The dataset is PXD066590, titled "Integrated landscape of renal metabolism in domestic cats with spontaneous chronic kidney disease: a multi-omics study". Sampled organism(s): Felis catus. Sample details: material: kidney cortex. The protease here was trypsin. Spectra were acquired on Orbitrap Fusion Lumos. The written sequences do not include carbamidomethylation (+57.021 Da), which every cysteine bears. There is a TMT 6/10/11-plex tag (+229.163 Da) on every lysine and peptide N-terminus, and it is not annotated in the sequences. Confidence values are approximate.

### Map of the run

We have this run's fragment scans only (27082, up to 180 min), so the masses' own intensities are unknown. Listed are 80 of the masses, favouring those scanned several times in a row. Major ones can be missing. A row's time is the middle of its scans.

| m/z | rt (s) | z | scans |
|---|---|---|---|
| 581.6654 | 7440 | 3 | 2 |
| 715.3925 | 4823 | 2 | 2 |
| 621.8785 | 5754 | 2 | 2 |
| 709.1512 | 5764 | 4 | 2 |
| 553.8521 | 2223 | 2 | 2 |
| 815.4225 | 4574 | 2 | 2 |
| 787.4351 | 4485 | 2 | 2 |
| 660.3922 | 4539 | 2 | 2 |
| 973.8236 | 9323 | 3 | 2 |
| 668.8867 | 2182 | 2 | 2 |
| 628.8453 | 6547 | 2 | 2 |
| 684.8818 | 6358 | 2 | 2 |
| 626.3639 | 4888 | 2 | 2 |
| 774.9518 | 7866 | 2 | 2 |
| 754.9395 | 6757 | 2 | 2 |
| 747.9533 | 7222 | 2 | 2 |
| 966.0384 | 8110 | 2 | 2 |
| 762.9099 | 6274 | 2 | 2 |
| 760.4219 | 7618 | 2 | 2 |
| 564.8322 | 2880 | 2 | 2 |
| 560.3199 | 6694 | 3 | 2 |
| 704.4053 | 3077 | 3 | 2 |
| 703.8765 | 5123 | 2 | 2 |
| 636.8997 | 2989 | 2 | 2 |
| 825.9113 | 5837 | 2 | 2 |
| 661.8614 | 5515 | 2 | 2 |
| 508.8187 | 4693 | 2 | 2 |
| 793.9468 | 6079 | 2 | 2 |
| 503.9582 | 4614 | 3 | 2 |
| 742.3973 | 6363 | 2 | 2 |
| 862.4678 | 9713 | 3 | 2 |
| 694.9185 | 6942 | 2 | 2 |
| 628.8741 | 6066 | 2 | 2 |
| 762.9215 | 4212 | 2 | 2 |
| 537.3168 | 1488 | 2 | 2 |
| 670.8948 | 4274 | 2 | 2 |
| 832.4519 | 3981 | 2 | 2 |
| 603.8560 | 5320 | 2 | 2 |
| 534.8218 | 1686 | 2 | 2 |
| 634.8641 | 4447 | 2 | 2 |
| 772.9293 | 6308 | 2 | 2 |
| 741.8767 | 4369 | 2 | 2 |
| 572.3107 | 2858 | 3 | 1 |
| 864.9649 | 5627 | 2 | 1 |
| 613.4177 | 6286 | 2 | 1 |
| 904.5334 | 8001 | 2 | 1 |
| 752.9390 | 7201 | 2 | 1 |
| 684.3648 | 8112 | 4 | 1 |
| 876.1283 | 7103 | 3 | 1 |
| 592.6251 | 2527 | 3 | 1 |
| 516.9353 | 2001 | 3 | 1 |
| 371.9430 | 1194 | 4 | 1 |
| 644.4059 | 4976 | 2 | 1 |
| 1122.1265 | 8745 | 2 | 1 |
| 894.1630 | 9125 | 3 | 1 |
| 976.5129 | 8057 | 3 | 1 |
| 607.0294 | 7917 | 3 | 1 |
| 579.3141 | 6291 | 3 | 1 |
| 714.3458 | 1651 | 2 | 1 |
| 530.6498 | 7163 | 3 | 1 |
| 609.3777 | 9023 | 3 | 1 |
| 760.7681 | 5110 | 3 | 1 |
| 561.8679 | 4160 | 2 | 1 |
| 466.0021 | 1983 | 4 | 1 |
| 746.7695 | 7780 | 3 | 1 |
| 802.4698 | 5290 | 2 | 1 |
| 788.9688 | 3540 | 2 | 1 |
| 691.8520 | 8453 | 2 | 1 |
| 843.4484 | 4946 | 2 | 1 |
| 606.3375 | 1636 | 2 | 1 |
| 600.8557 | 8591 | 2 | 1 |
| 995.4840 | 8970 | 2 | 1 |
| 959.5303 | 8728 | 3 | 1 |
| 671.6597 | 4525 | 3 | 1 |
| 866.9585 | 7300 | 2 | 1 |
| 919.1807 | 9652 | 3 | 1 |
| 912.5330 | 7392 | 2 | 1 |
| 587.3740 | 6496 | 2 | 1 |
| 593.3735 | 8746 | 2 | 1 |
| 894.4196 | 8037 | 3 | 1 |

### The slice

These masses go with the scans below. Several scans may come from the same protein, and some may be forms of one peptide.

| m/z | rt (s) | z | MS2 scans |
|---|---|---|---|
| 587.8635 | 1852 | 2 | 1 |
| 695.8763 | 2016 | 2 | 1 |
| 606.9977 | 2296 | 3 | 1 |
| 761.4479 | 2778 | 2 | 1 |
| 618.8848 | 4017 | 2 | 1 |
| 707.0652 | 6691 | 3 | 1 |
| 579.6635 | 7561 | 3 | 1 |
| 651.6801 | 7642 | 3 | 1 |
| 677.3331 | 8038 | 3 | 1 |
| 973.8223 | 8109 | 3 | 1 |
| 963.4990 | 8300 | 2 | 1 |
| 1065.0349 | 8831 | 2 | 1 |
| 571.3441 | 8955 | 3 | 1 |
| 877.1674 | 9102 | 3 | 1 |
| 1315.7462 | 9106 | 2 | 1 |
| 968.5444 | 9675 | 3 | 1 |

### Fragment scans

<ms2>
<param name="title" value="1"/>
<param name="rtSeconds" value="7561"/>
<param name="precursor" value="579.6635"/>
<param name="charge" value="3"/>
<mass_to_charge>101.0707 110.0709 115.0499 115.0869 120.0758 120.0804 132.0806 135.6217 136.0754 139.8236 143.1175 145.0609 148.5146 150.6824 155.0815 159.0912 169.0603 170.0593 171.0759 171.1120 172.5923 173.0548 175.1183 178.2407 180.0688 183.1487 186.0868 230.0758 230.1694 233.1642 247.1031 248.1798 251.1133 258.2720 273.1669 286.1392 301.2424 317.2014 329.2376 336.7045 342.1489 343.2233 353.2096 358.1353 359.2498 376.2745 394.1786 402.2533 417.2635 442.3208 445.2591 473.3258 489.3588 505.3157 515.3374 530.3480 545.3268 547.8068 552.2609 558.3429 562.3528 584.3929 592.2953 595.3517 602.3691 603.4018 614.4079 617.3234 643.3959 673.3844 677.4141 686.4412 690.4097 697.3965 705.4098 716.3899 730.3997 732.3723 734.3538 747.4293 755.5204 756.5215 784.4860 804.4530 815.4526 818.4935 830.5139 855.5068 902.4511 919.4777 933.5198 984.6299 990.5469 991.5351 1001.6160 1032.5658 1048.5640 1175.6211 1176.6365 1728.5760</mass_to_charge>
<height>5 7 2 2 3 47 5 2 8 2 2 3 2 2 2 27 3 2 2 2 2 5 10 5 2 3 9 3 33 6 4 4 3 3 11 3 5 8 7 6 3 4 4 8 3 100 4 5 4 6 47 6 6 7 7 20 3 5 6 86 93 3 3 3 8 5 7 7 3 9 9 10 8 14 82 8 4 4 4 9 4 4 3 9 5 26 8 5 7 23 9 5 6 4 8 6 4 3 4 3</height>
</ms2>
Proposed peptides:
1. SQIFLN(deam)GGQWK, probability 0.99
Protein: Androgen dependent TFPI regulating protein (ADTRP, A0ABI7XFP9)
Fragment assignments:
101.0707 → immonium Q
115.0499 → GG internal
120.0804 → immonium F
145.0609 → N(deam)G-CO internal
159.0912 → immonium W
173.0548 → N(deam)G internal
186.0868 → GQ internal
230.0758 → N(deam)GG internal
230.1694 → intact tag
273.1669 → y2-NH3^2
286.1392 → LN(deam)G internal
317.2014 → b1
358.1353 → N(deam)GGQ internal
359.2498 → y1-NH3
376.2745 → y1
417.2635 → a2
445.2591 → b2
530.3480 → a3
545.3268 → y2-NH3
558.3429 → b3
562.3528 → y2
673.3844 → y3-NH3
677.4141 → a4
690.4097 → y3
705.4098 → b4
730.3997 → y4-NH3
747.4293 → y4
804.4530 → y5
818.4935 → b5
902.4511 → y6-NH3
919.4777 → y6
933.5198 → b6
990.5469 → b7
1032.5658 → y7
1175.6211 → b9

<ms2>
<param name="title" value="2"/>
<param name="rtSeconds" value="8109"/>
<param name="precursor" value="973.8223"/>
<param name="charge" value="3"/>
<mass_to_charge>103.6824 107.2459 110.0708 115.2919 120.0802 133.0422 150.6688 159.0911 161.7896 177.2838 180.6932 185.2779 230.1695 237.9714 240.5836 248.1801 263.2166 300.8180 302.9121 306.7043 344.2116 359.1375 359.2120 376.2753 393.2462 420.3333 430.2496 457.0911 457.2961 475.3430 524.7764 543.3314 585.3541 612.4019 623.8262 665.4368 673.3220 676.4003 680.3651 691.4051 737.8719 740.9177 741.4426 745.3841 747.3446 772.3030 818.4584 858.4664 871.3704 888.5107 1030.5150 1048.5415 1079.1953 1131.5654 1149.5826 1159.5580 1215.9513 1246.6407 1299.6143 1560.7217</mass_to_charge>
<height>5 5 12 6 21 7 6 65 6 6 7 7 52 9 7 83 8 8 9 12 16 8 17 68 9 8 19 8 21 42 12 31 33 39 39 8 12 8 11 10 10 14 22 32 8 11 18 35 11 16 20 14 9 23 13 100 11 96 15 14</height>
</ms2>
Proposed peptides:
1. NIQCIDGEWTNLPTCFEHVK, probability 0.99
Protein: Sushi domain-containing protein (CFHR5, A0ABI7W737)
Fragment assignments:
110.0708 → immonium H
120.0802 → immonium F
133.0422 → immonium C(cam)
159.0911 → immonium W
230.1695 → intact tag
306.7043 → y3^2
344.2116 → b1
359.1375 → PTC internal
376.2753 → y1
457.2961 → b2
475.3430 → y2
524.7764 → y6^2
585.3541 → b3
612.4019 → y3
623.8262 → y8^2
680.3651 → y9^2
741.4426 → y4
745.3841 → b4
772.3030 → PTCFEH internal
858.4664 → b5
888.5107 → y5
1030.5150 → b7
1048.5415 → y6
1131.5654 → a8
1149.5826 → y7
1159.5580 → b8
1246.6407 → y8
1560.7217 → b11

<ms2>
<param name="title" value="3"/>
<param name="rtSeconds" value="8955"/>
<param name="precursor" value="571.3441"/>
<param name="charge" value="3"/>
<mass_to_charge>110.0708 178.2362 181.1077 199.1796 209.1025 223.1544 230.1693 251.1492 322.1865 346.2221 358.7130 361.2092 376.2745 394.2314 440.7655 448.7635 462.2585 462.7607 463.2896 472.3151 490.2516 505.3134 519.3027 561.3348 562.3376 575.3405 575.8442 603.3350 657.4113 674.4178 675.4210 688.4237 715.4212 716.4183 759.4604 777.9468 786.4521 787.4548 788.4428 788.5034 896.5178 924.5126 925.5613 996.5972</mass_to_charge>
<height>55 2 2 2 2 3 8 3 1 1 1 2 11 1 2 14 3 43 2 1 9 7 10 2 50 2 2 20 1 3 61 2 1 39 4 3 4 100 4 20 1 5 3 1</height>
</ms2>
Proposed peptides:
1. MELLAHLLGEK, probability 0.99
Protein: a variant or close relative of DSBA-like thioredoxin domain-containing protein (GSTK1, A0ABI7Y9V5)
Fragment assignments:
110.0708 → immonium H
181.1077 → AH-CO internal
209.1025 → AH internal
223.1544 → HL-CO internal
230.1693 → intact tag
251.1492 → HL internal
322.1865 → LAH internal
361.2092 → b1
376.2745 → y1
462.2585 → a2
462.7607 → b6^2
463.2896 → y6^2
490.2516 → b2
505.3134 → y2
519.3027 → b7^2
562.3376 → y3
575.3405 → a3
575.8442 → b8^2
603.3350 → b3
657.4113 → y4-H2O
675.4210 → y4
688.4237 → a4
716.4183 → b4
759.4604 → a5
787.4548 → b5
788.5034 → y5
896.5178 → a6
924.5126 → b6
925.5613 → y6
996.5972 → y7

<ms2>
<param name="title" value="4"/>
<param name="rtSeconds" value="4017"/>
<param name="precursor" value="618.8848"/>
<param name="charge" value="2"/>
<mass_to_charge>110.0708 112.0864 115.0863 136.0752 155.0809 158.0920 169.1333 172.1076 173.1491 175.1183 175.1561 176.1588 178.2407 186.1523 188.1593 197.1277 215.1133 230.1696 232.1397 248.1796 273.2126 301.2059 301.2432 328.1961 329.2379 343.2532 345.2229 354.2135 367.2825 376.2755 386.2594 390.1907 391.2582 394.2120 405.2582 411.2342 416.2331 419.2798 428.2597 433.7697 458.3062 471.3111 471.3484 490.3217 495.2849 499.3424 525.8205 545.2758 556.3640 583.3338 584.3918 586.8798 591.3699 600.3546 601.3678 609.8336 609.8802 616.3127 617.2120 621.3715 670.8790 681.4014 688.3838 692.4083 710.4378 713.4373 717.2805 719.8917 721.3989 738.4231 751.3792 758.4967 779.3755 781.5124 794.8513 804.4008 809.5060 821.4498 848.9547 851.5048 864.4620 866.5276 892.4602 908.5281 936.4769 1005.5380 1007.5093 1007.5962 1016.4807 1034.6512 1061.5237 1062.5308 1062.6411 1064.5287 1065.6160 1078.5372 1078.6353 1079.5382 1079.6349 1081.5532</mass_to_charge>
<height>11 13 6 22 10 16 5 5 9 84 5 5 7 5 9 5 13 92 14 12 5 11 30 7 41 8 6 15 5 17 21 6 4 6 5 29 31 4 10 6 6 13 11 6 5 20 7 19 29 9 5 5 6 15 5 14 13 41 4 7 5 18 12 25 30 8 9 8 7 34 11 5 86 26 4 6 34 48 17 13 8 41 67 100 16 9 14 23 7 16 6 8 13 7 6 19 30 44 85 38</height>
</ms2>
Proposed peptides:
1. VGLGPGVGPVR, probability 0.99
Protein: Protein amnionless (AMN, A0ABI7X4M4)
Fragment assignments:
112.0864 → immonium R-NH3
158.0920 → y1-NH3
175.1183 → y1
230.1696 → intact tag
301.2432 → a1
329.2379 → b1
354.2135 → y3-NH3
386.2594 → b2
411.2342 → y4-NH3
428.2597 → y4
471.3484 → a3
499.3424 → b3
556.3640 → b4
609.8802 → prec-H2O^2
681.4014 → y7
710.4378 → b6
721.3989 → y8-NH3
738.4231 → y8
781.5124 → a7
809.5060 → b7
851.5048 → y9
866.5276 → b8
908.5281 → y10
1034.6512 → a10
1062.6411 → b10
Probably co-isolated: ADEAYLIGR, 2+, precursor 618.84. Ions: y2 232.1397, y3 345.2229, b2 416.2331, y4 458.3062, b3 545.2758, b4 616.3127, y5 621.3715, y6 692.4083, b5 779.3755, y7 821.4498, b6 892.4602, y8 936.4769, b7 1005.5380

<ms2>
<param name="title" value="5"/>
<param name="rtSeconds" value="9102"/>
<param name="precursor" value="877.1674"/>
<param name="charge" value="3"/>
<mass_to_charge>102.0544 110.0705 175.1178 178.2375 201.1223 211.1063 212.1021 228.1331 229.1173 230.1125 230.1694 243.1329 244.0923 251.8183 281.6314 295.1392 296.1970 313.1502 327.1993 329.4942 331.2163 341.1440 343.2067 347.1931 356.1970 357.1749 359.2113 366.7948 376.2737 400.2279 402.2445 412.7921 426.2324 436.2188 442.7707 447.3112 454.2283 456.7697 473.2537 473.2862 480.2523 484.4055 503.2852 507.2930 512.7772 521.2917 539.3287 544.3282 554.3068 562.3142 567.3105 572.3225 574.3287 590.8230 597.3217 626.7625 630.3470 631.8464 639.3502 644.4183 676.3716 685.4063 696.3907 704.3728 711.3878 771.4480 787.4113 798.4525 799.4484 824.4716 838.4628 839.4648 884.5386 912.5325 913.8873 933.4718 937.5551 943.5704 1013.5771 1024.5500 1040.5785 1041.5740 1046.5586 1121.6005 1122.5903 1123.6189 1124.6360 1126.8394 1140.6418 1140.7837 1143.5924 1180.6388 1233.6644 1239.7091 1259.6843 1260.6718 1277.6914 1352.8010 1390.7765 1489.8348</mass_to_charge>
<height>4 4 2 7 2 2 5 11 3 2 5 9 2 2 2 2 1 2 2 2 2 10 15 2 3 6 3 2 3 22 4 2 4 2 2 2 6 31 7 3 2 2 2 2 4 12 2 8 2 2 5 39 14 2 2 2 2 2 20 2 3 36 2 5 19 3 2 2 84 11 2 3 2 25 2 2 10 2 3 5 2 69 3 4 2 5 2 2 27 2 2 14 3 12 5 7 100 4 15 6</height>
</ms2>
Proposed peptides:
1. ENVLNLEVVLPGGELLHTAGLGR, probability 0.99
Protein: D-lactate dehydrogenase (cytochrome) (LDHD, A0ABI7W2A6)
Fragment assignments:
102.0544 → immonium E
110.0705 → immonium H
175.1178 → y1
201.1223 → EV-CO internal
211.1063 → EV-H2O internal
212.1021 → PGG internal
228.1331 → LN internal
229.1173 → EV internal
230.1125 → TAG internal
230.1694 → intact tag
243.1329 → LE internal
244.0923 → GGE internal
327.1993 → NVL internal
331.2163 → a1
341.1440 → PGGE internal
347.1931 → y7-H2O^2
356.1970 → y7^2
357.1749 → NLE internal
359.2113 → b1
402.2445 → y4
454.2283 → PGGEL internal
473.2537 → b2
473.2862 → y5
544.3282 → a3
554.3068 → b3-H2O
562.3142 → y11^2
567.3105 → PGGELL internal
572.3225 → b3
574.3287 → y6
590.8230 → y12^2
630.3470 → y13-H2O^2
639.3502 → y13^2
685.4063 → b4
711.3878 → y7
771.4480 → a5
799.4484 → b5
824.4716 → y8
884.5386 → a6
912.5325 → b6
937.5551 → y9
1013.5771 → a7
1024.5500 → b7-NH3
1041.5740 → b7
1123.6189 → y11
1140.6418 → b8
1180.6388 → y12
1239.7091 → b9
1259.6843 → y13-H2O
1260.6718 → y13-NH3
1277.6914 → y13
1352.8010 → b10
1390.7765 → y14
1489.8348 → y15

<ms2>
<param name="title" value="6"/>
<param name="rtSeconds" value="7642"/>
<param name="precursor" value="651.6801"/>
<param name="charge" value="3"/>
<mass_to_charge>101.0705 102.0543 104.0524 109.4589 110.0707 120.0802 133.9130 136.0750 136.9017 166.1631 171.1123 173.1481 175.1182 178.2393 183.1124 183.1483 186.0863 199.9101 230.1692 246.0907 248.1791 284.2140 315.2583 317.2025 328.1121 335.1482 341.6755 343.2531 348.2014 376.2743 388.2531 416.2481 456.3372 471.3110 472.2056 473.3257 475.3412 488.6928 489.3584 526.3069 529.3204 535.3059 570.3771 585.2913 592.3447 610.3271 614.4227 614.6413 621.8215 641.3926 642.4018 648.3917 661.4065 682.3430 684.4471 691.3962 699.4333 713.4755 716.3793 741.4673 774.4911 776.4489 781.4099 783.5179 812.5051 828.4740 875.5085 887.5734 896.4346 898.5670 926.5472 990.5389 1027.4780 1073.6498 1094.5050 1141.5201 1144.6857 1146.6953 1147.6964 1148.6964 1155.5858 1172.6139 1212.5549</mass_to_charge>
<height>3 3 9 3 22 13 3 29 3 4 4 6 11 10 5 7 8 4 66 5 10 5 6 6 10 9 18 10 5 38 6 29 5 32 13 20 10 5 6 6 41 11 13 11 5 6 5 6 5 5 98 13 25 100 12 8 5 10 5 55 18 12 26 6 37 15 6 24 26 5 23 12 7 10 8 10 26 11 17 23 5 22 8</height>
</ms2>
Proposed peptides:
1. IGELVANMDVPLHCR, probability 0.99
Protein: Phytanoyl-CoA dioxygenase domain-containing protein 1 (PHYHD1, A0ABI8AJ49)
Fragment assignments:
102.0543 → immonium E
104.0524 → immonium M
110.0707 → immonium H
171.1123 → VA internal
175.1182 → y1
186.0863 → AN internal
230.1692 → intact tag
246.0907 → NM internal
315.2583 → a1
335.1482 → y2
341.6755 → y5^2
343.2531 → b1
348.2014 → PLH internal
472.2056 → y3
529.3204 → b3
585.2913 → y4
642.4018 → b4
682.3430 → y5
713.4755 → a5
741.4673 → b5
781.4099 → y6
812.5051 → b6
896.4346 → y7
926.5472 → b7
1027.4780 → y8
1141.5201 → y9
1155.5858 → b9-NH3
1172.6139 → b9
1212.5549 → y10

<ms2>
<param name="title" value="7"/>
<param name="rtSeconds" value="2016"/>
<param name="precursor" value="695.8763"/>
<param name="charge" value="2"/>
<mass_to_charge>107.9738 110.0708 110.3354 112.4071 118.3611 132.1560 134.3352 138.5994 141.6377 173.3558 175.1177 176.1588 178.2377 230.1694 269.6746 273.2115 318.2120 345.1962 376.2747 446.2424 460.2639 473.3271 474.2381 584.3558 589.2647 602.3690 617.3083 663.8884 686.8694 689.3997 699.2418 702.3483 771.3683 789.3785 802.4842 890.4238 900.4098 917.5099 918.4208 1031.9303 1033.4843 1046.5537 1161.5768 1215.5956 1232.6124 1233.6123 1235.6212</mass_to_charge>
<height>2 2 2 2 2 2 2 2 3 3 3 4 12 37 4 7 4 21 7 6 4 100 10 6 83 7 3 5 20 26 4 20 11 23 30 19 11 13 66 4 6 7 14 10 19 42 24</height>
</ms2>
Proposed peptides:
1. DEDISEPK, probability 0.99
Protein: DSBA-like thioredoxin domain-containing protein (GSTK1, A0ABI7Y9V5)
Fragment assignments:
230.1694 → intact tag
345.1962 → b1
376.2747 → y1
446.2424 → a2
473.3271 → y2
474.2381 → b2
584.3558 → y3-H2O
589.2647 → b3
602.3690 → y3
686.8694 → prec-H2O^2
689.3997 → y4
702.3483 → b4
771.3683 → b5-H2O
789.3785 → b5
802.4842 → y5
890.4238 → a6
900.4098 → b6-H2O
917.5099 → y6
918.4208 → b6
1046.5537 → y7

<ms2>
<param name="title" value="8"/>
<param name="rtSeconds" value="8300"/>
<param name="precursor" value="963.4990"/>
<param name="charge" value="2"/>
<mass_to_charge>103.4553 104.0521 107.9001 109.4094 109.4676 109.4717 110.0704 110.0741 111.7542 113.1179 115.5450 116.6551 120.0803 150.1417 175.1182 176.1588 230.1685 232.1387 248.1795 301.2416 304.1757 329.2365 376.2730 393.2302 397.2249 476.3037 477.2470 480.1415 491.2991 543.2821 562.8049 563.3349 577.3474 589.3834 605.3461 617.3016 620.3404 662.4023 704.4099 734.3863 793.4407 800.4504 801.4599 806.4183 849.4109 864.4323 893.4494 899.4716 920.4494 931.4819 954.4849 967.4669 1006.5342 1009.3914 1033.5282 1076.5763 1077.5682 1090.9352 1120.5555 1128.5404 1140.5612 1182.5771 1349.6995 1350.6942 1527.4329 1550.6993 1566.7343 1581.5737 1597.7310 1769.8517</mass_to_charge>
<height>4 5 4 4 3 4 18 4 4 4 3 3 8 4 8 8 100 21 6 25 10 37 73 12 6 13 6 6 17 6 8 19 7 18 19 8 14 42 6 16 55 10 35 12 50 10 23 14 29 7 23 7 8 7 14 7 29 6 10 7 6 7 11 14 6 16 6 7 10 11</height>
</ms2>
Proposed peptides:
1. VFEEDALSWEDK, probability 0.99
Protein: AAA+ ATPase domain-containing protein (DYNC1H1, A0ABI7XU61)
Fragment assignments:
120.0803 → immonium F
230.1685 → intact tag
301.2416 → a1
329.2365 → b1
376.2730 → y1
476.3037 → b2
491.2991 → y2
577.3474 → a3
605.3461 → b3
620.3404 → y3
734.3863 → b4
806.4183 → y4
849.4109 → b5
893.4494 → y5
920.4494 → b6
954.4849 → prec-H2O^2
1006.5342 → y6
1033.5282 → b7
1077.5682 → y7
1120.5555 → b8
1550.6993 → b11
Probably co-isolated: YVAVMPPHIGDQPLTGAYSVTLDGR, 3+, precursor 962.84. Ions: y1 175.1182, y2 232.1387, b3 563.3349, b4 662.4023, b5 793.4407, y13 1349.6995

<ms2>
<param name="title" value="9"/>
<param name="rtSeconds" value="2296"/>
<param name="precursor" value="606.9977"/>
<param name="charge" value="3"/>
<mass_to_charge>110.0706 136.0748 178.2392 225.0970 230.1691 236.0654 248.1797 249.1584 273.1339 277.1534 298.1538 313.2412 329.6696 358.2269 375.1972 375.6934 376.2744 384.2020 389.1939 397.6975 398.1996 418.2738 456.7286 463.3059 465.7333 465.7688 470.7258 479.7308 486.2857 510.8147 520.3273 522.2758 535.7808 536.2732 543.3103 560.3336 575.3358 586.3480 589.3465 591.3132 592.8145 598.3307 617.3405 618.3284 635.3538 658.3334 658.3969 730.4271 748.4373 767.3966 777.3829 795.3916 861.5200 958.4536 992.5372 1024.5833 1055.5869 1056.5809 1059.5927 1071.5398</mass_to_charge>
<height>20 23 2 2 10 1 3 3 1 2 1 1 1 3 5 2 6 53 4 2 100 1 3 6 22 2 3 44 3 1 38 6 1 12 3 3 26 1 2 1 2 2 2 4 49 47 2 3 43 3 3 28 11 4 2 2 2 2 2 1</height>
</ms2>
Proposed peptides:
1. QQGDHYILN(deam)GSK, probability 0.99
Protein: Acyl-CoA dehydrogenase family member 8 (ACAD8, A0ABI7XAX1)
Fragment assignments:
110.0706 → immonium H
136.0748 → immonium Y
230.1691 → intact tag
249.1584 → YI-CO internal
277.1534 → YI internal
358.2269 → b1
376.2744 → y1
389.1939 → b5-H2O^2
398.1996 → b5^2
463.3059 → y2
470.7258 → b6-H2O^2
479.7308 → b6^2
486.2857 → b2
520.3273 → y3
536.2732 → b7^2
543.3103 → b3
592.8145 → b8^2
617.3405 → y4-H2O
618.3284 → y4-NH3
635.3538 → y4
658.3334 → b4
730.4271 → y5-H2O
748.4373 → y5
767.3966 → a5
777.3829 → b5-H2O
795.3916 → b5
861.5200 → y6
958.4536 → b6
1024.5833 → y7
1071.5398 → b7

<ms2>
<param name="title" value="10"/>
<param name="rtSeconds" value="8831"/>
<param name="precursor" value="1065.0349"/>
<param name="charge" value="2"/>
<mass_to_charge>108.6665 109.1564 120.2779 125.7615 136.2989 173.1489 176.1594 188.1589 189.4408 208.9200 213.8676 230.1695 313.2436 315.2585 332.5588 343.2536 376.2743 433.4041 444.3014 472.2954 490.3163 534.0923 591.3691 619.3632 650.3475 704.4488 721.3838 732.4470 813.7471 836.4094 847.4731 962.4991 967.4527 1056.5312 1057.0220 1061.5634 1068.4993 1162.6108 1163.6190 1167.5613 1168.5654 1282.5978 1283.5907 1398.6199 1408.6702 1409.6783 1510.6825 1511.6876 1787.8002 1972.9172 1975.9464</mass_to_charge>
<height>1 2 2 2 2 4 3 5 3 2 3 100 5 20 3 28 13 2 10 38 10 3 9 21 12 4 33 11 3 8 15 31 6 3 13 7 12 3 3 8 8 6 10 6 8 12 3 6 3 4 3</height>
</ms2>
Proposed peptides:
1. IEFLDDVTMDACNK, probability 0.99
Protein: D-lactate dehydrogenase (cytochrome) (LDHD, A0ABI7W2A6)
Fragment assignments:
230.1695 → intact tag
315.2585 → a1
343.2536 → b1
376.2743 → y1
444.3014 → a2
472.2954 → b2
490.3163 → y2
591.3691 → a3
619.3632 → b3
650.3475 → y3
704.4488 → a4
721.3838 → y4
732.4470 → b4
836.4094 → y5
847.4731 → b5
962.4991 → b6
967.4527 → y6
1061.5634 → b7
1068.4993 → y7
1162.6108 → b8
1163.6190 → b8 13C
1167.5613 → y8
1168.5654 → y8 13C
1282.5978 → y9
1408.6702 → b10
1409.6783 → b10 13C

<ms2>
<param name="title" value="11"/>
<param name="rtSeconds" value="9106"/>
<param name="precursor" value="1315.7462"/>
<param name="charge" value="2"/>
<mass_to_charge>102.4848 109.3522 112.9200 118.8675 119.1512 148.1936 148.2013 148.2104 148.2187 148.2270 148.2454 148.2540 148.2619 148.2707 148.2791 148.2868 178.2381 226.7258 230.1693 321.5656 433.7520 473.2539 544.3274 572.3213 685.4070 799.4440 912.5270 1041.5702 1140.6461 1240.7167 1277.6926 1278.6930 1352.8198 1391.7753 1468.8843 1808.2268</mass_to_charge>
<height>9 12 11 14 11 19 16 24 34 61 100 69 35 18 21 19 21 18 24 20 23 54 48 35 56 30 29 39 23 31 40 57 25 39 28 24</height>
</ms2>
Proposed peptides:
1. ENVLNLEVVLPGGELLHTAGLGR via the M+1 peak, probability 0.90
Protein: D-lactate dehydrogenase (cytochrome) (LDHD, A0ABI7W2A6)
Fragment assignments:
230.1693 → intact tag
473.2539 → b2
544.3274 → a3
572.3213 → b3
685.4070 → b4
799.4440 → b5
912.5270 → b6
1041.5702 → b7
1140.6461 → b8
1277.6926 → y13
1278.6930 → y13 13C
1352.8198 → b10

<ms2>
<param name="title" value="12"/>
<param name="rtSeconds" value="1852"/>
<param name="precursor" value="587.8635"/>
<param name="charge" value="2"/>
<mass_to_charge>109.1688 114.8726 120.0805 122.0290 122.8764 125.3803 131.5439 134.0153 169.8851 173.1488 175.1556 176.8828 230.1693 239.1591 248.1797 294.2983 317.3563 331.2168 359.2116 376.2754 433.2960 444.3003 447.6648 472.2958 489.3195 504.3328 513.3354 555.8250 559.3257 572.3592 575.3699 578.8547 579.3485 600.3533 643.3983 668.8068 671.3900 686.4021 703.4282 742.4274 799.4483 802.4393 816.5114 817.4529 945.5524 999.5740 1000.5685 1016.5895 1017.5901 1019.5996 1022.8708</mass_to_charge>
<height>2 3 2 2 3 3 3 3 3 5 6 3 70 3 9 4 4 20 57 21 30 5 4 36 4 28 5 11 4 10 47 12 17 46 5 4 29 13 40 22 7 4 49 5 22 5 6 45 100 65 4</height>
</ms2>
Proposed peptides:
1. ELQAAGK, probability 0.99
Protein: Glucose-6-phosphate isomerase (GPI, A0ABI7XMM7)
Fragment assignments:
230.1693 → intact tag
331.2168 → a1
359.2116 → b1
376.2754 → y1
433.2960 → y2
444.3003 → a2
472.2958 → b2
504.3328 → y3
572.3592 → a3
575.3699 → y4
578.8547 → prec-H2O^2
579.3485 → prec-NH3^2
600.3533 → b3
643.3983 → a4
671.3900 → b4
686.4021 → y5-NH3
703.4282 → y5
742.4274 → b5
799.4483 → b6
816.5114 → y6

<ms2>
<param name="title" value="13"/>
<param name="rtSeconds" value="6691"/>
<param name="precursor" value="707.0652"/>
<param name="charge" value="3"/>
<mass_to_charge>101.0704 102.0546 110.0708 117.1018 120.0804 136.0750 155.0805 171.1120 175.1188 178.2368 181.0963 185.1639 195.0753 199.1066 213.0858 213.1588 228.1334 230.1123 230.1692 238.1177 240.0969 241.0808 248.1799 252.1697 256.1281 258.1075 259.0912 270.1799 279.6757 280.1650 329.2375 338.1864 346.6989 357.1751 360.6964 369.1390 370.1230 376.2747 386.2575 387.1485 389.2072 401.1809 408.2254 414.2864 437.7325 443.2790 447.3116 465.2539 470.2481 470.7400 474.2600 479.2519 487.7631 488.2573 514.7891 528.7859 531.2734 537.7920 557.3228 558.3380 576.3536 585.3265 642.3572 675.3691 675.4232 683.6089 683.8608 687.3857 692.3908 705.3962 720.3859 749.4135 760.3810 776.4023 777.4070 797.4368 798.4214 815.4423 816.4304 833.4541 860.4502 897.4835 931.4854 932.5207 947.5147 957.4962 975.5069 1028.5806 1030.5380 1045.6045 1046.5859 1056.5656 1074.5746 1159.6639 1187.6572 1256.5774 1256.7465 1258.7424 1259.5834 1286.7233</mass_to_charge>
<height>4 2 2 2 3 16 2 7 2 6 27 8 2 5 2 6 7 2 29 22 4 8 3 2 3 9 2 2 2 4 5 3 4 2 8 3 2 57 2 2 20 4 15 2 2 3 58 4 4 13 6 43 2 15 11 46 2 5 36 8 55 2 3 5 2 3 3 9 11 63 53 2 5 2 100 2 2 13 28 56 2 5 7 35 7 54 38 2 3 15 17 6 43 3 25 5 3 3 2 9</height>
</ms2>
Proposed peptides:
1. VGGNYGPTVLVQEEAK, probability 0.99
Protein: Branched-chain-amino-acid aminotransferase (BCAT2, A0ABI8AA92)
Fragment assignments:
101.0704 → immonium Q
102.0546 → immonium E
136.0750 → immonium Y
155.0805 → GP internal
171.1120 → PT-CO internal
181.0963 → PT-H2O internal
185.1639 → VL-CO internal
199.1066 → PT internal
213.1588 → VL internal
228.1334 → VQ internal
230.1123 → QE-CO internal
230.1692 → intact tag
238.1177 → GPT-H2O internal
240.0969 → QE-H2O internal
241.0808 → EE-H2O internal
256.1281 → GPT internal
258.1075 → QE internal
259.0912 → EE internal
279.6757 → y3-H2O^2
280.1650 → y3-NH3^2
329.2375 → b1
357.1751 → VQE internal
369.1390 → QEE-H2O internal
376.2747 → y1
386.2575 → b2
387.1485 → QEE internal
408.2254 → y5-H2O^2
443.2790 → b3
447.3116 → y2
514.7891 → y7-NH3^2
557.3228 → b4
558.3380 → y3-H2O
576.3536 → y3
687.3857 → y4-H2O
692.3908 → a5
705.3962 → y4
720.3859 → b5
749.4135 → a6
760.3810 → b6-NH3
777.4070 → b6
815.4423 → y5-H2O
816.4304 → y5-NH3
833.4541 → y5
932.5207 → y6
947.5147 → a8
957.4962 → b8-H2O
975.5069 → b8
1028.5806 → y7-NH3
1045.6045 → y7
1046.5859 → a9
1056.5656 → b9-H2O
1074.5746 → b9
1159.6639 → a10
1187.6572 → b10
1286.7233 → b11

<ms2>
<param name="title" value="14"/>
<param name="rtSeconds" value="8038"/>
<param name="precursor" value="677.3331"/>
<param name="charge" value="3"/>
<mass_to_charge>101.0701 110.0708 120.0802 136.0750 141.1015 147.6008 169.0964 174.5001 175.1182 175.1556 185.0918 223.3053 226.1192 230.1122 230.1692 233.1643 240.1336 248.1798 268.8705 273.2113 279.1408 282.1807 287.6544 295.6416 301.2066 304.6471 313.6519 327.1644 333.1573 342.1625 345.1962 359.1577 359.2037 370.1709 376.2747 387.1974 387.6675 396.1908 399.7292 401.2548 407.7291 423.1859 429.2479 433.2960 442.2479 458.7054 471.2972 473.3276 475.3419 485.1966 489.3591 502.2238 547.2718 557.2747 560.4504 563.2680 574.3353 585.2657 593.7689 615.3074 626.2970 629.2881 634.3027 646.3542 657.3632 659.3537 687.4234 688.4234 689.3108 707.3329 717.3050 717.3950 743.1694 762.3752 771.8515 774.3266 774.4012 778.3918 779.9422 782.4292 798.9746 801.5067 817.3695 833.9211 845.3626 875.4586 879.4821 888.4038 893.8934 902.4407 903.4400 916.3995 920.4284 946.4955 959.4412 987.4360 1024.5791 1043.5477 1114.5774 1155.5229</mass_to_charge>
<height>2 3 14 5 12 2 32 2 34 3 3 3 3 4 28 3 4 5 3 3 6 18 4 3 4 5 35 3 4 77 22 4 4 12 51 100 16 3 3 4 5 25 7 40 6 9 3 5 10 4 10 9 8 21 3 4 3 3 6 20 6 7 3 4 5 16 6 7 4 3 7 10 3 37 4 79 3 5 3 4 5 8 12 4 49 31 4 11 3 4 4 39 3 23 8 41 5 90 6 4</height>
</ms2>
Proposed peptides:
1. DPDCGAAAPALFLDPDR, probability 0.99
Protein: Protein amnionless (AMN, A0ABI7X4M4)
Fragment assignments:
120.0802 → immonium F
141.1015 → AP-CO internal
169.0964 → AP internal
175.1182 → y1
230.1692 → intact tag
240.1336 → AAP internal
282.1807 → PAL internal
345.1962 → b1
370.1709 → y3-NH3
387.1974 → y3
429.2479 → PALF internal
442.2479 → b2
485.1966 → y4-NH3
502.2238 → y4
557.2747 → b3
615.3074 → y5
689.3108 → a4
717.3050 → b4
762.3752 → y6
774.3266 → b5
817.3695 → a6
845.3626 → b6
875.4586 → y7
888.4038 → a7
916.3995 → b7
946.4955 → y8
959.4412 → a8
987.4360 → b8
1043.5477 → y9
1114.5774 → y10
1155.5229 → b10

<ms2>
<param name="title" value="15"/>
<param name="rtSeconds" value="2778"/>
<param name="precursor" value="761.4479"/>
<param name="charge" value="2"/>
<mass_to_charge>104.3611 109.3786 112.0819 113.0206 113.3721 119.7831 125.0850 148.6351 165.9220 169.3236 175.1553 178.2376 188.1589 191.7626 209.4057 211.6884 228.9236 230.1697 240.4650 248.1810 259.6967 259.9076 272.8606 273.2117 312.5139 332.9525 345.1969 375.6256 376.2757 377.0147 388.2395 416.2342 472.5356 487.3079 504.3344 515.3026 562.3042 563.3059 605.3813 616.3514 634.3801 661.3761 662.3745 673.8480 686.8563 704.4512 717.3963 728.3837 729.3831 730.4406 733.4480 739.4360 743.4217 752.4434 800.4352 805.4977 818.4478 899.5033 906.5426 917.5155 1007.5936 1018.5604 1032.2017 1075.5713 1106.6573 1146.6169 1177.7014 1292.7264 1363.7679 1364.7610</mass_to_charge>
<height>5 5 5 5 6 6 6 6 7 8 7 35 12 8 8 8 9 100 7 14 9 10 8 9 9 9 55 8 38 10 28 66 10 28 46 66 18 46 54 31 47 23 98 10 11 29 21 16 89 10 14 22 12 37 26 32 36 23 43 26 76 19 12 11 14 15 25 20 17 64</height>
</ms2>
Proposed peptides:
1. DAVTTTVTGAK, probability 0.99
Protein: Perilipin (PLIN2, A0ABI7YFU1)
Fragment assignments:
230.1697 → intact tag
345.1969 → b1
376.2757 → y1
388.2395 → a2
416.2342 → b2
487.3079 → a3
504.3344 → y3
515.3026 → b3
605.3813 → y4
616.3514 → b4
704.4512 → y5
717.3963 → b5
752.4434 → prec-H2O^2
800.4352 → b6-H2O
805.4977 → y6
818.4478 → b6
899.5033 → b7-H2O
906.5426 → y7
917.5155 → b7
1007.5936 → y8
1018.5604 → b8
1106.6573 → y9
1146.6169 → b10
1177.7014 → y10

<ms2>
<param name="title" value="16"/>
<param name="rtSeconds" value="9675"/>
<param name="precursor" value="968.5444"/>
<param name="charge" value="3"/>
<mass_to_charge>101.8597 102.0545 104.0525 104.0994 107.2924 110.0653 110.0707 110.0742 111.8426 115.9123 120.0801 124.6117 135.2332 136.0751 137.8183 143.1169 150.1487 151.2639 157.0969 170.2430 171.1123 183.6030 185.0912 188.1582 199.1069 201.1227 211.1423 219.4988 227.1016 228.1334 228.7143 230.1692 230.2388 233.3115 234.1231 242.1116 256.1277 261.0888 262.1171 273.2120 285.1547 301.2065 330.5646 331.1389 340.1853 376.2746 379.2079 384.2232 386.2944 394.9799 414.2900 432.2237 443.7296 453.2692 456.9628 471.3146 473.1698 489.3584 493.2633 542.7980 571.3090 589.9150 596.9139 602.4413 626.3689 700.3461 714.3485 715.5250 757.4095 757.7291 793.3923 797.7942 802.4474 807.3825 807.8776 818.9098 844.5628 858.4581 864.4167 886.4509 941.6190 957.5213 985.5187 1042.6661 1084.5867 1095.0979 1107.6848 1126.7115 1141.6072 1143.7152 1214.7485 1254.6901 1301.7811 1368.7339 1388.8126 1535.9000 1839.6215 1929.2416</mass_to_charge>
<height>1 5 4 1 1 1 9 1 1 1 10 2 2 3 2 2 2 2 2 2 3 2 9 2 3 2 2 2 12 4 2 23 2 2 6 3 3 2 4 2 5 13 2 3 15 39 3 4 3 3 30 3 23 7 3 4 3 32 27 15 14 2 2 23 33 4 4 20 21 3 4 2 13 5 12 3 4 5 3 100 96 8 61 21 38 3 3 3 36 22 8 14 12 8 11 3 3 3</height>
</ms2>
Proposed peptides:
1. ALPDMEVVGLNFSSATTPELLLK, probability 0.99
Protein: AAA+ ATPase domain-containing protein (DYNC1H1, A0ABI7XU61)
Fragment assignments:
102.0545 → immonium E
104.0525 → immonium M
120.0801 → immonium F
143.1169 → GL-CO internal
157.0969 → VG internal
171.1123 → GL internal
199.1069 → TP internal
211.1423 → LP internal
227.1016 → PE internal
228.1334 → LN internal
230.1692 → intact tag
234.1231 → NF-CO internal
261.0888 → ME internal
262.1171 → NF internal
273.2120 → a1
285.1547 → GLN internal
301.2065 → b1
340.1853 → PEL internal
376.2746 → y1
384.2232 → VGLN internal
386.2944 → a2
414.2900 → b2
432.2237 → GLNF internal
453.2692 → PELL internal
471.3146 → y6^2
473.1698 → PDME internal
489.3584 → y2
602.4413 → y3
626.3689 → b4
715.5250 → y4
757.4095 → b5
844.5628 → y5
858.4581 → a6
886.4509 → b6
941.6190 → y6
957.5213 → a7
985.5187 → b7
1042.6661 → y7
1084.5867 → b8
1141.6072 → b9
1143.7152 → y8
1214.7485 → y9
1254.6901 → b10
1301.7811 → y10
1368.7339 → b11
1388.8126 → y11

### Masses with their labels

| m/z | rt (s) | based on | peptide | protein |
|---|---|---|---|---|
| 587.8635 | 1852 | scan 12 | ELQAAGK | GPI |
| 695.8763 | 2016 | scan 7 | DEDISEPK | GSTK1 |
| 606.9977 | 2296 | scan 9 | QQGDHYILN(deam)GSK | ACAD8 |
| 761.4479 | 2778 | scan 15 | DAVTTTVTGAK | PLIN2 |
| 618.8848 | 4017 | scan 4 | VGLGPGVGPVR | AMN |
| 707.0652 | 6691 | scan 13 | VGGNYGPTVLVQEEAK | BCAT2 |
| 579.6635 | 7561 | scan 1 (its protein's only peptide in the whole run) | SQIFLN(deam)GGQWK | ADTRP (rests on one peptide) |
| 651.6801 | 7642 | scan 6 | IGELVANMDVPLHCR | PHYHD1 |
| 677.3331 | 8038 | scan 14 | DPDCGAAAPALFLDPDR | AMN |
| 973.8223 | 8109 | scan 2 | NIQCIDGEWTNLPTCFEHVK | CFHR5 |
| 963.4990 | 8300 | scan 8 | VFEEDALSWEDK | DYNC1H1 |
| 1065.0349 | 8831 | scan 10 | IEFLDDVTMDACNK | LDHD |
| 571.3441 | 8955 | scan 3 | MELLAHLLGEK | a variant or close relative of GSTK1 |
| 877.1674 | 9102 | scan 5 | ENVLNLEVVLPGGELLHTAGLGR | LDHD |
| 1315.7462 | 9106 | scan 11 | ENVLNLEVVLPGGELLHTAGLGR via the M+1 peak | LDHD |
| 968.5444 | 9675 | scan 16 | ALPDMEVVGLNFSSATTPELLLK | DYNC1H1 |

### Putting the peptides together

- Scans 3 and 7: 2 peptides of DSBA-like thioredoxin domain-containing protein (GSTK1, A0ABI7Y9V5) or of its close relatives.
- Scans 4 and 14: 2 peptides of Protein amnionless (AMN, A0ABI7X4M4). These scans cover residues 93-109 and 152-162 of its 449 residues.
- Scans 5, 10 and 11: 2 peptides of D-lactate dehydrogenase (cytochrome) (LDHD, A0ABI7W2A6). These scans cover residues 186-208 and 300-313 of its 508 residues.
- Scans 8 and 16: 2 peptides of AAA+ ATPase domain-containing protein (DYNC1H1, A0ABI7XU61). These scans cover residues 1515-1526 and 2611-2633 of its 4447 residues.